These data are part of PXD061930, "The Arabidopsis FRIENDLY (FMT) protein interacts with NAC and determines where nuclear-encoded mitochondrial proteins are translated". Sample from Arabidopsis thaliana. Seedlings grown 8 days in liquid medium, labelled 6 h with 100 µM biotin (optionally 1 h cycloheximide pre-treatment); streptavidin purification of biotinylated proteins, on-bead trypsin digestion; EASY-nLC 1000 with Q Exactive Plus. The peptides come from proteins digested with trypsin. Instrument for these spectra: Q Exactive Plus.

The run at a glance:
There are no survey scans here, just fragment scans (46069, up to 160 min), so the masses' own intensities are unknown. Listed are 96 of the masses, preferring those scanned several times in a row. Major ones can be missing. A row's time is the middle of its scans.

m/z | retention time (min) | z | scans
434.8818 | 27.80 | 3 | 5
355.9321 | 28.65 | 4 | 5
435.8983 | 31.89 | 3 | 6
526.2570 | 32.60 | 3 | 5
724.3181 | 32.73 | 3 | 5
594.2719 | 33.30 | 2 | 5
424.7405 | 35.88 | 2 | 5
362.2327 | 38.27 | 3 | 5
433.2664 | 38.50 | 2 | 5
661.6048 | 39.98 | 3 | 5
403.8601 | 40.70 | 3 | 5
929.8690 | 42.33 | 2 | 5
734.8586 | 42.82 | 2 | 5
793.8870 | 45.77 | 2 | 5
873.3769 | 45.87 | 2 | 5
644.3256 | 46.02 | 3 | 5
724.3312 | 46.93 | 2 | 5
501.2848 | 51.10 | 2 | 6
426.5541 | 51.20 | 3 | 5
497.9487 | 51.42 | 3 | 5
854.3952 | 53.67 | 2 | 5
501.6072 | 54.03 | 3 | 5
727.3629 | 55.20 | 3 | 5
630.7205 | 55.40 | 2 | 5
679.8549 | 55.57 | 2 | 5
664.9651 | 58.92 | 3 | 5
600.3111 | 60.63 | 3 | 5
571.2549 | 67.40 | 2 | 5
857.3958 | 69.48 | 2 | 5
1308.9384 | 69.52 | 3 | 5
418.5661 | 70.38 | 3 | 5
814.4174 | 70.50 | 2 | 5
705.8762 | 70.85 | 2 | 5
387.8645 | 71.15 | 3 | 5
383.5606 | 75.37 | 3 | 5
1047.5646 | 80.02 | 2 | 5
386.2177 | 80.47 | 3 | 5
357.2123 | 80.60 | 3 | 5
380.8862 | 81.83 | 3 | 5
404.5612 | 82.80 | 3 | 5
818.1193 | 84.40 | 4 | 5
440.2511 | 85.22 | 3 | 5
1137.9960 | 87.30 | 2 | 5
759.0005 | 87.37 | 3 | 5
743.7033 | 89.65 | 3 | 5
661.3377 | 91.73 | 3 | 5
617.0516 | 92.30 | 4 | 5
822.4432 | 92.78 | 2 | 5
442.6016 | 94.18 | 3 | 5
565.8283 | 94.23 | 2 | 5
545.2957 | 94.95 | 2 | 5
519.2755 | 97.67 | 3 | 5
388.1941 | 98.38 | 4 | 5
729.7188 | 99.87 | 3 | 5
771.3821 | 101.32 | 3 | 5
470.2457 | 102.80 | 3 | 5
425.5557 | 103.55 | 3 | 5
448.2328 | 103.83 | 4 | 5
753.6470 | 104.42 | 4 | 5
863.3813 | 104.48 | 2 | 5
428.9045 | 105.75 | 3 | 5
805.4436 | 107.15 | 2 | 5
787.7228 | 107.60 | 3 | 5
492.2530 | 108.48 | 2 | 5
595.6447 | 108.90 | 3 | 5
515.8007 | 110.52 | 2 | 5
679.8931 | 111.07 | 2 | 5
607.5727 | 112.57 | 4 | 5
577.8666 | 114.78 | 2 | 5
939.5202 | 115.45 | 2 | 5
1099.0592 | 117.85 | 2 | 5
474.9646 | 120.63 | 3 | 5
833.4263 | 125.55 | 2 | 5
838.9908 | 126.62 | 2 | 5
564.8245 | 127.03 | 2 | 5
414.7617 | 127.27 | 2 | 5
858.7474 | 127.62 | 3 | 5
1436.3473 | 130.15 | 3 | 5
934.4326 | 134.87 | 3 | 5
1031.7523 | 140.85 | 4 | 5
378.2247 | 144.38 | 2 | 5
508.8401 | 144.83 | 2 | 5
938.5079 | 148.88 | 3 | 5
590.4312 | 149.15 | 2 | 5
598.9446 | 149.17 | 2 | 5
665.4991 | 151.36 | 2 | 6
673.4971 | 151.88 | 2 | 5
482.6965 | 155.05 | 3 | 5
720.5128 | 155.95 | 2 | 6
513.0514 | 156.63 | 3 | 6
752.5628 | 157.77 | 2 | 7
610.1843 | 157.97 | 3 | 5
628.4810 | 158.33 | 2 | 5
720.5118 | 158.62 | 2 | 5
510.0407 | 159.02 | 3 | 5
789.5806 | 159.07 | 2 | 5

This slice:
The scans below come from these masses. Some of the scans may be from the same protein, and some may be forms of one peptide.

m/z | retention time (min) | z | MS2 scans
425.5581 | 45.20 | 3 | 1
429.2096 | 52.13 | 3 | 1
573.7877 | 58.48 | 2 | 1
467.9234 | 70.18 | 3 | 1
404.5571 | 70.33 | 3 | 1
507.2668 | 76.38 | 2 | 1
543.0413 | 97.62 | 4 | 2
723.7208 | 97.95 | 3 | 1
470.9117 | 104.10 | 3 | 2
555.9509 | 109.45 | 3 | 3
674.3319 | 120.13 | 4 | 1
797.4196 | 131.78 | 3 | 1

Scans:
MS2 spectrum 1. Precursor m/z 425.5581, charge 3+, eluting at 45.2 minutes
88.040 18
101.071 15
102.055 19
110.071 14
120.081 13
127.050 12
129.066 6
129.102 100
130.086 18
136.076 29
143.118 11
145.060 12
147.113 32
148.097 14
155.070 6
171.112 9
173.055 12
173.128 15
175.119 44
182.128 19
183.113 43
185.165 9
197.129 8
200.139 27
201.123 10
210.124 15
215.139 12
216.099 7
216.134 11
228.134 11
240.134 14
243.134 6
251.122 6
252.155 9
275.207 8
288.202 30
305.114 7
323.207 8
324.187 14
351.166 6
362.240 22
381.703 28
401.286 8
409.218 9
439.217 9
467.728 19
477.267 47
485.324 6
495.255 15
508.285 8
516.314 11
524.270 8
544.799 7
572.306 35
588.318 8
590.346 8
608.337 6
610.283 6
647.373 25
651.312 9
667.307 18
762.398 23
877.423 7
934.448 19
What each peak is: y1 = 147.113, y2 = 275.207, y3 = 362.240, y4 = 477.267, y5 = 590.346, y6 = 647.373, y6++ = 324.187, y7 = 762.398, y7++ = 381.703, y8 = 877.423, y8++ = 439.217, y9 = 934.448, y9++ = 467.728, y10++ = 524.270, b2 = 228.134, y1-H2O = 129.102, y1-NH3 = 130.086, b2-H2O = 210.124, b3-H2O = 323.207, b5-H2O = 495.255, b6-H2O = 610.283, b7-H2O = 667.307, a1 = 101.071, a2 = 200.139, immonium D = 88.040
Peptide call: QVIGDN(deam)GLDSKK
Assignment confidence: 99%
Not ruled out: nothing close
Protein: Proline-rich receptor-like kinase, putative (DUF1421) (At3g01560, F4J3J5)

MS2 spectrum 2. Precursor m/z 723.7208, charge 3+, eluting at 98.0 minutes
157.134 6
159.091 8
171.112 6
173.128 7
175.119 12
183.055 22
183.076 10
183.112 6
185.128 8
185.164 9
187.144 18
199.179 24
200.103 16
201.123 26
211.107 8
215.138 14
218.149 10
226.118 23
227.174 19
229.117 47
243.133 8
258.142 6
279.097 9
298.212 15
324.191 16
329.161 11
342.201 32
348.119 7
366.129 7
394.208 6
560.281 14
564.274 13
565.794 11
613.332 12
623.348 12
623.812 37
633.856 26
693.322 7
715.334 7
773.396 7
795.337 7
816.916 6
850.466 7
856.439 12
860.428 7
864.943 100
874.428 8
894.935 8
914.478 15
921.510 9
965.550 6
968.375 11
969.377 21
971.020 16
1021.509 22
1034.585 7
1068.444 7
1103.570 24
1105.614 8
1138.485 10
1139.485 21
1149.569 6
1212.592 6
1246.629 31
What each peak is: y1 = 175.119, y11++ = 633.856, y15++ = 864.943, y16++ = 914.478, y17++ = 971.020, b2 = 229.117, b3 = 342.201, y9-NH3 = 965.550, b2-H2O = 211.107, b3-H2O = 324.191, a2 = 201.123, int(SYD-H2O) = 348.119, int(SYD) = 366.129
Peptide call: EVIVPSYDFHPIRPTTAAR
Assignment confidence: 90%
Not ruled out: nothing close
Protein: Proline-rich receptor-like kinase, putative (DUF1421) (At3g01560, F4J3J5)

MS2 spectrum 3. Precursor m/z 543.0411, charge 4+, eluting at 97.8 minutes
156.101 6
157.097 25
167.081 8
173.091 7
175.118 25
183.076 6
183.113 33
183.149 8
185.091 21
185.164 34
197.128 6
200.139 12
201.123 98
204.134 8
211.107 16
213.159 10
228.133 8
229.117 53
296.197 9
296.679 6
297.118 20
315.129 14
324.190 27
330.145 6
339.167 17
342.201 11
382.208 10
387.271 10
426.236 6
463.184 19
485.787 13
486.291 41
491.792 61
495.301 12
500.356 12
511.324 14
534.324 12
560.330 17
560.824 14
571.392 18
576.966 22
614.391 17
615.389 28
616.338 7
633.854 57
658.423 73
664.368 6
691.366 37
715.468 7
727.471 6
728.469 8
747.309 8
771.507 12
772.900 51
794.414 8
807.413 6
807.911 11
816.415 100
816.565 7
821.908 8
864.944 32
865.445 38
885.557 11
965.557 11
Same neutral mass as scan 2, in a different charge state and at about the same time. Recurring here: scan 2's b2, b3, y1, y11++ and y15++.
What each peak is: y1 = 175.118, y6 = 616.338, y9++ = 491.792, y11++ = 633.854, y12++ = 691.366, y13++ = 772.900, y14++ = 816.415, y15++ = 864.944, y15+++ = 576.966, b2 = 229.117, b3 = 342.201, y9-NH3 = 965.557, y14-H2O++ = 807.413, b2-H2O = 211.107, b3-H2O = 324.190, a2 = 201.123, int(PS-CO) = 157.097, int(PS-H2O) = 167.081, int(TA) = 173.091, int(PS) = 185.091, int(VI-CO) = 185.164, int(VP) = 197.128, int(VI) = 213.159, int(PSYD) = 463.184, int(PSYDFH) = 747.309, y14-H2O++ M+1 = 807.911, y15++ M+1 = 865.445
Peptide call: EVIVPSYDFHPIRPTTAAR
Assignment confidence: 99%
Not ruled out: nothing close
Protein: Proline-rich receptor-like kinase, putative (DUF1421) (At3g01560, F4J3J5)

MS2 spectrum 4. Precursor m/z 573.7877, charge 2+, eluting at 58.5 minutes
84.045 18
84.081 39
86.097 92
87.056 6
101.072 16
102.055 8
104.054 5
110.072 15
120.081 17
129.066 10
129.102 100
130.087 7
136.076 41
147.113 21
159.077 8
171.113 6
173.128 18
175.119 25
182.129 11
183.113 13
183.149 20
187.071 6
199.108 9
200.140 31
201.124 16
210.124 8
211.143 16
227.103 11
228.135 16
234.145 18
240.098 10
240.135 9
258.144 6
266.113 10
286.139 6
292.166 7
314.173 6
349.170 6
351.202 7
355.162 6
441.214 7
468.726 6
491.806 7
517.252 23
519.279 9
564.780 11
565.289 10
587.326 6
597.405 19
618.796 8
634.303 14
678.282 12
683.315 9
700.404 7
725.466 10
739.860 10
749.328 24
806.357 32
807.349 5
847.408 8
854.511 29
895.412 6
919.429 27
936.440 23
Compared with scan 1, this peptide measures about 128.09 Da lighter. Shared peaks include scan 1's b2 and y1. Moved by the same mass: that scan's y3 to 234.145 (y2 here), y4 to 349.170 (y3 here), y6 to 519.279 (y5 here), y7 to 634.303 (y6 here), y8 to 749.328 (y7 here).
What each peak is: y1 = 147.113, y2 = 234.145, y3 = 349.170, y5 = 519.279, y6 = 634.303, y7 = 749.328, y8 = 806.357, y9 = 919.429, b2 = 228.135, y1-H2O = 129.102, y1-NH3 = 130.087, b2-H2O = 210.124, b9-H2O = 895.412, a1 = 101.072, a2 = 200.140, prec-H2O++ = 564.780, int(IGD) = 286.139, immonium Q-NH3 = 84.045, immonium K-NH3 = 84.081, immonium L/I = 86.097
Peptide call: QVIGDN(deam)GLDSK
Assignment confidence: 99%
Not ruled out: nothing close
Protein: Proline-rich receptor-like kinase, putative (DUF1421) (At3g01560, F4J3J5)

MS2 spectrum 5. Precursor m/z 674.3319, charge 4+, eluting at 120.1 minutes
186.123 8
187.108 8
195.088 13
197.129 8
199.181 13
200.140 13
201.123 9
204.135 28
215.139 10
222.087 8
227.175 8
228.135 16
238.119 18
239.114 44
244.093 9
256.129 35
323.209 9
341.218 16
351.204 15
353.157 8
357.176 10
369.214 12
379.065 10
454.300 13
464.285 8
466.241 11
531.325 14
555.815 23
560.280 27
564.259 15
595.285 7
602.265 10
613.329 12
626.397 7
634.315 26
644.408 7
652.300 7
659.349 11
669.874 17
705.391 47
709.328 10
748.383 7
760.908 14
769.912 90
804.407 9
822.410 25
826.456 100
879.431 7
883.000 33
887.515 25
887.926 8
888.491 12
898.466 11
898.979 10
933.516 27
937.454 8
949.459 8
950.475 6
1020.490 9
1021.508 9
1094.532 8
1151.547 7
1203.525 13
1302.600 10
What each peak is: y2 = 204.135, y6 = 564.259, y12 = 1203.525, y12++ = 602.265, y13 = 1302.600, b2 = 239.114, b3 = 353.157, b4 = 466.241, b5 = 595.285, b6 = 709.328, b7 = 822.410, b10 = 1151.547, b20++ = 1094.532, y2-H2O = 186.123, y2-NH3 = 187.108, b7-H2O = 804.407, int(NLE) = 357.176
Peptide call: THNLENLVDDLKVSVDNSHGSTDGK
Assignment confidence: 99%
Not ruled out: nothing close
Protein: Proline-rich receptor-like kinase, putative (DUF1421) (At3g01560, F4J3J5)

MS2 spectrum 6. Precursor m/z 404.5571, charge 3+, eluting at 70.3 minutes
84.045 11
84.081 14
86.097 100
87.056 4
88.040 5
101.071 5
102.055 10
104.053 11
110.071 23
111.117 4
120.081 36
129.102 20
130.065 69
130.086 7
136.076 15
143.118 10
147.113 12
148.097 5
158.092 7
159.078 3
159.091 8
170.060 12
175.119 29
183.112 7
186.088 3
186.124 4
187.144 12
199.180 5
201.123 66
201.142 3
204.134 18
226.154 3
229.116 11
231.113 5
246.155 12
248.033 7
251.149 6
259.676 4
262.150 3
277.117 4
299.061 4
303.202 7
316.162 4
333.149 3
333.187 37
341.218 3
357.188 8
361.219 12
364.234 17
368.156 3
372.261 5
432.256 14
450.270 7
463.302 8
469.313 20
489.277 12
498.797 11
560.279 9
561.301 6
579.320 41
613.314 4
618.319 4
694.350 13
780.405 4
What each peak is: y1 = 175.119, y2 = 246.155, y3 = 333.187, y4 = 432.256, y5 = 489.277, y6 = 618.319, b3 = 364.234, b4 = 463.302, b7 = 780.405, y1-NH3 = 158.092, y3-NH3 = 316.162, a2 = 199.180, immonium E-H2O = 84.045, immonium L/I = 86.097, immonium E = 102.055, immonium M = 104.053, immonium H = 110.071
Peptide call: LLHVMEGVSAR
Assignment confidence: 99%
Not ruled out: nothing close
Protein: Proline-rich receptor-like kinase, putative (DUF1421) (At3g01560, F4J3J5)

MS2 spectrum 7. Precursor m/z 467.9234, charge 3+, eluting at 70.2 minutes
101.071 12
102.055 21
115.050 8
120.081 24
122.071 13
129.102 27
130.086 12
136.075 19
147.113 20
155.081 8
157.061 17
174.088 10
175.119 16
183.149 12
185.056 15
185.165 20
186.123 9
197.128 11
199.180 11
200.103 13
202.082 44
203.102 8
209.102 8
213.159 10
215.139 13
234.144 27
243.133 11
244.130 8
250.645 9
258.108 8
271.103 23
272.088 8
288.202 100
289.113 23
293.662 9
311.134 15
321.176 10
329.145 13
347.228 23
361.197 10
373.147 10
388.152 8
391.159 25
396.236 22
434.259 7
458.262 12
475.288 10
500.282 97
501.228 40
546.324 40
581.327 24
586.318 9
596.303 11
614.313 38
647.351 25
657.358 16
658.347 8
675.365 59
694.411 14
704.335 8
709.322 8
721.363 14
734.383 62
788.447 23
What each peak is: y1 = 147.113, y2 = 234.144, y3 = 347.228, y4 = 475.288, y5 = 546.324, y6 = 675.365, y7 = 788.447, b2 = 244.130, b4 = 501.228, b5 = 614.313, y1-H2O = 129.102, y1-NH3 = 130.086, y4-NH3 = 458.262, y6-H2O = 657.358, b5-H2O = 596.303, a5 = 586.318, int(EAQ-H2O) = 311.134, int(EAQ) = 329.145, immonium Q = 101.071, immonium E = 102.055
Peptide call: DKQEILEAQLSK
Assignment confidence: 99%
Not ruled out: nothing close
Protein: Proline-rich receptor-like kinase, putative (DUF1421) (At3g01560, F4J3J5)

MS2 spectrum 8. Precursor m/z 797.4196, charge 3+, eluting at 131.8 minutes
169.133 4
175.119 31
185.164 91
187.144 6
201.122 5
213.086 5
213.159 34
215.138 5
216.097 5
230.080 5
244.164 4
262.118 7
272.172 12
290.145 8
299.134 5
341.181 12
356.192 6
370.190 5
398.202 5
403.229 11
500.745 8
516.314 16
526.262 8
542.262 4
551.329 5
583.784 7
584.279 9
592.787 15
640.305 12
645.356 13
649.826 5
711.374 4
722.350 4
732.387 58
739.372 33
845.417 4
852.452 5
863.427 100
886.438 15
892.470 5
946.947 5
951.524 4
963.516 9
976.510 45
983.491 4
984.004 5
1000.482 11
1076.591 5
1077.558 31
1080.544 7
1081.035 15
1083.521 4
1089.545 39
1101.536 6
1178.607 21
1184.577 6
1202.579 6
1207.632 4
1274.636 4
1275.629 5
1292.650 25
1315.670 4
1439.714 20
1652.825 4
What each peak is: y1 = 175.119, y2 = 290.145, y3 = 403.229, y4 = 516.314, y5 = 645.356, y6 = 732.387, y7 = 863.427, y8 = 976.510, y9 = 1077.558, y10 = 1178.607, y11 = 1292.650, y12 = 1439.714, y14 = 1652.825, y19++ = 1089.545, b2 = 213.159, b8 = 852.452, b9 = 951.524, y7-H2O = 845.417, y11-H2O = 1274.636, y11-NH3 = 1275.629, y19-H2O++ = 1080.544, y19-NH3++ = 1081.035, a2 = 185.164, int(TI-CO) = 187.144, int(PD) = 213.086, int(TI) = 215.138, int(NT) = 216.097, int(FN) = 262.118, int(PDK) = 341.181, int(PDKG) = 398.202, int(PDKGQ) = 526.262, int(PDKGQN) = 640.305
Peptide call: LVPDKGQNVFNTTIMSEIIDR
Assignment confidence: 99%
Not ruled out: nothing close
Protein: Proline-rich receptor-like kinase, putative (DUF1421) (At3g01560, F4J3J5)

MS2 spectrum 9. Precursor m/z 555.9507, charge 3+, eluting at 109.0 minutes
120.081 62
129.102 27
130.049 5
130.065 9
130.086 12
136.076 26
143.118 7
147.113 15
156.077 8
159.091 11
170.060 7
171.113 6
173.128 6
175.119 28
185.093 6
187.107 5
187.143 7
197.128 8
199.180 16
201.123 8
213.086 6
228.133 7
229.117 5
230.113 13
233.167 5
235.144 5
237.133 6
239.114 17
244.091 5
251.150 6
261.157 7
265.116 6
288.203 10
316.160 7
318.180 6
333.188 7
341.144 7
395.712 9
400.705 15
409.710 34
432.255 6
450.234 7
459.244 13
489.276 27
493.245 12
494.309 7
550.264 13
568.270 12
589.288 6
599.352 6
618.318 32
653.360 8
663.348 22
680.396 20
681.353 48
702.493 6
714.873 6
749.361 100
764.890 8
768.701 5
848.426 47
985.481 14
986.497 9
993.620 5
Against scan 6, this peptide measures about 454.18 Da heavier. Recurring here: that scan's y1, y3, y4, y5 and y6.
What each peak is: y1 = 175.119, y3 = 333.188, y4 = 432.255, y5 = 489.276, y6 = 618.318, y7 = 749.361, y8 = 848.426, y9 = 985.481, y9++ = 493.245, y14++ = 764.890, b2 = 239.114, b5 = 568.270, b6 = 681.353, b7++ = 409.710, b8++ = 459.244, b10++ = 589.288, y3-NH3 = 316.160, b5-H2O = 550.264, b6-H2O = 663.348, b7-H2O++ = 400.705, b8-H2O++ = 450.234, a6 = 653.360, int(VS) = 187.107, int(HV) = 237.133, int(LH) = 251.150
Peptide call: HTDTLLHVMEGVSAR
Assignment confidence: 99%
Not ruled out: nothing close
Protein: Proline-rich receptor-like kinase, putative (DUF1421) (At3g01560, F4J3J5)

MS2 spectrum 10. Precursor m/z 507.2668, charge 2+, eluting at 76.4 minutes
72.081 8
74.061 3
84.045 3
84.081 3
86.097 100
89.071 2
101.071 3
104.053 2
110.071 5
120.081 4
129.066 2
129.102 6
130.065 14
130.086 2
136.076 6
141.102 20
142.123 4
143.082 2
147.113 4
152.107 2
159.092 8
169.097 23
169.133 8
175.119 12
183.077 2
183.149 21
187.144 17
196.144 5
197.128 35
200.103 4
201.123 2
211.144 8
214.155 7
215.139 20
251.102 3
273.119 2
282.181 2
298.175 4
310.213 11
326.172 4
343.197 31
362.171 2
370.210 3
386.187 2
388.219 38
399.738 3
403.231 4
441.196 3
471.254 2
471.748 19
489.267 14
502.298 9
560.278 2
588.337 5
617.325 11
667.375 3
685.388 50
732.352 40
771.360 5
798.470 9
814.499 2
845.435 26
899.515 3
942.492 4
What each peak is: y1 = 175.119, y3 = 403.231, y4 = 502.298, y5 = 617.325, y6 = 732.352, y7 = 845.435, y8 = 942.492, y8++ = 471.748, b2 = 169.097, b3 = 282.181, y2-NH3 = 273.119, a2 = 141.102, int(PI-CO) = 183.149, int(PI) = 211.144, int(PID) = 326.172, int(PIDD) = 441.196, immonium V = 72.081, immonium L/I = 86.097
Peptide call: APIDDVIDR
Assignment confidence: 99%
Not ruled out: nothing close
Protein: Proline-rich receptor-like kinase, putative (DUF1421) (At3g01560, F4J3J5)
Probable co-eluting peptide: LTLPVTPGSK (2+), giving y1 = 147.113, b2 = 215.139, y4 = 388.219, y5 = 489.267, y6 = 588.337, y7 = 685.388, y8 = 798.470, y9 = 899.515

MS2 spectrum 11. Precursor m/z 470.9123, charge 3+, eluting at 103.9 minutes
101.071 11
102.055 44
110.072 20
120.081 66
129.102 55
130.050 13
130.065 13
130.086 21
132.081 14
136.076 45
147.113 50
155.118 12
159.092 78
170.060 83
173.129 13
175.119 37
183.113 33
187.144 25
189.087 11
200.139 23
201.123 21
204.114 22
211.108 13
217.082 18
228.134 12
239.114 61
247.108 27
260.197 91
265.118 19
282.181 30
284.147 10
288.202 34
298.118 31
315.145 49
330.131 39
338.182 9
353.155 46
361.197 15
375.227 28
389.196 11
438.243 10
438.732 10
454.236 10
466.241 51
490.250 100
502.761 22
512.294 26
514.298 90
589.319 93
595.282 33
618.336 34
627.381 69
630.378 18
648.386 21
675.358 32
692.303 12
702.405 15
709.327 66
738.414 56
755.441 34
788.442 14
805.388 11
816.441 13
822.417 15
Against scan 5, the neutral mass is about 1283.58 Da lighter. Recurring here: scan 5's b2, b3, b4, b5, b6 and b7.
What each peak is: y1 = 147.113, y2 = 260.197, y3 = 375.227, y4 = 490.250, y5 = 589.319, y6 = 702.405, y7 = 816.441, b2 = 239.114, b3 = 353.155, b4 = 466.241, b5 = 595.282, b6 = 709.327, b7 = 822.417, y1-H2O = 129.102, y1-NH3 = 130.086, b6-NH3 = 692.303, b7-NH3 = 805.388, a4 = 438.243, int(VDD) = 330.131, immonium E = 102.055, immonium H = 110.072
Peptide call: THNLENLVDDLK
Assignment confidence: 99%
Not ruled out: nothing close
Protein: Proline-rich receptor-like kinase, putative (DUF1421) (At3g01560, F4J3J5)

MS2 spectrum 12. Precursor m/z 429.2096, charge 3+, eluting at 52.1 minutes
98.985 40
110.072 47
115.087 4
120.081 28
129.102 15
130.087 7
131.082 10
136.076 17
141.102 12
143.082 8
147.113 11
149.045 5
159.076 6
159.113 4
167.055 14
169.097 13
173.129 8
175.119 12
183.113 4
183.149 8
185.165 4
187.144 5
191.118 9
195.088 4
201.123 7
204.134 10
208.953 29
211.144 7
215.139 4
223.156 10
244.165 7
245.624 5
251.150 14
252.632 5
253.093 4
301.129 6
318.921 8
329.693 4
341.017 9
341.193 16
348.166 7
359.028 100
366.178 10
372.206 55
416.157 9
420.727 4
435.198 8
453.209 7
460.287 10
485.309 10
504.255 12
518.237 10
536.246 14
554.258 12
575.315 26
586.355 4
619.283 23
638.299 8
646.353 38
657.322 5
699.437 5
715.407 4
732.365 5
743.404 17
What each peak is: y1 = 147.113, y2 = 204.134, y3 = 341.193, y4 = 504.255, y4++ = 252.632, y5 = 619.283, y6 = 732.365, y9++ = 518.237, b2 = 251.150, b3 = 366.178, b4 = 453.209, b5 = 554.258, y1-H2O = 129.102, y1-NH3 = 130.087, b3-H2O = 348.166, b4-H2O = 435.198, b5-H2O = 536.246, a2 = 223.156, int(DYH) = 416.157, immonium H = 110.072, immonium Y = 136.076
Peptide call: HLDSTLDYHGK
Assignment confidence: 99%
Not ruled out: nothing close
Protein: Cytochrome P450 71A12 (CYP71A12, O49340)

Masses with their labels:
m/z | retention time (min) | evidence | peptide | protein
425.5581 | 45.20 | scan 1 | QVIGDN(deam)GLDSKK | Proline-rich receptor-like kinase, putative (DUF1421) (F4J3J5)
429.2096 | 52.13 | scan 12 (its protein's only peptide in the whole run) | HLDSTLDYHGK | CYP71A12 (rests on one peptide)
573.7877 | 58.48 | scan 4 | QVIGDN(deam)GLDSK | Proline-rich receptor-like kinase, putative (DUF1421) (F4J3J5)
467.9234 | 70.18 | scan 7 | DKQEILEAQLSK | Proline-rich receptor-like kinase, putative (DUF1421) (F4J3J5)
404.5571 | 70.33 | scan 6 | LLHVMEGVSAR | Proline-rich receptor-like kinase, putative (DUF1421) (F4J3J5)
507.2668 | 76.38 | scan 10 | APIDDVIDR | Proline-rich receptor-like kinase, putative (DUF1421) (F4J3J5)
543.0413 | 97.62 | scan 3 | EVIVPSYDFHPIRPTTAAR | Proline-rich receptor-like kinase, putative (DUF1421) (F4J3J5)
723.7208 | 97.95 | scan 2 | EVIVPSYDFHPIRPTTAAR | Proline-rich receptor-like kinase, putative (DUF1421) (F4J3J5)
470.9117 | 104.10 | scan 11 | THNLENLVDDLK | Proline-rich receptor-like kinase, putative (DUF1421) (F4J3J5)
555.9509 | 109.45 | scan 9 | HTDTLLHVMEGVSAR | Proline-rich receptor-like kinase, putative (DUF1421) (F4J3J5)
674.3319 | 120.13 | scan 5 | THNLENLVDDLKVSVDNSHGSTDGK | Proline-rich receptor-like kinase, putative (DUF1421) (F4J3J5)
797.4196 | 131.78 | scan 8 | LVPDKGQNVFNTTIMSEIIDR | Proline-rich receptor-like kinase, putative (DUF1421) (F4J3J5)

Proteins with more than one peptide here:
- Scans 1, 2, 3, 4, 5, 6, 7, 8, 9, 10 and 11: 10 peptides of Proline-rich receptor-like kinase, putative (DUF1421) (At3g01560, F4J3J5). These scans cover residues 41-71, 116-136, 141-155, 163-187, 207-218 and 454-462 of its 511 residues.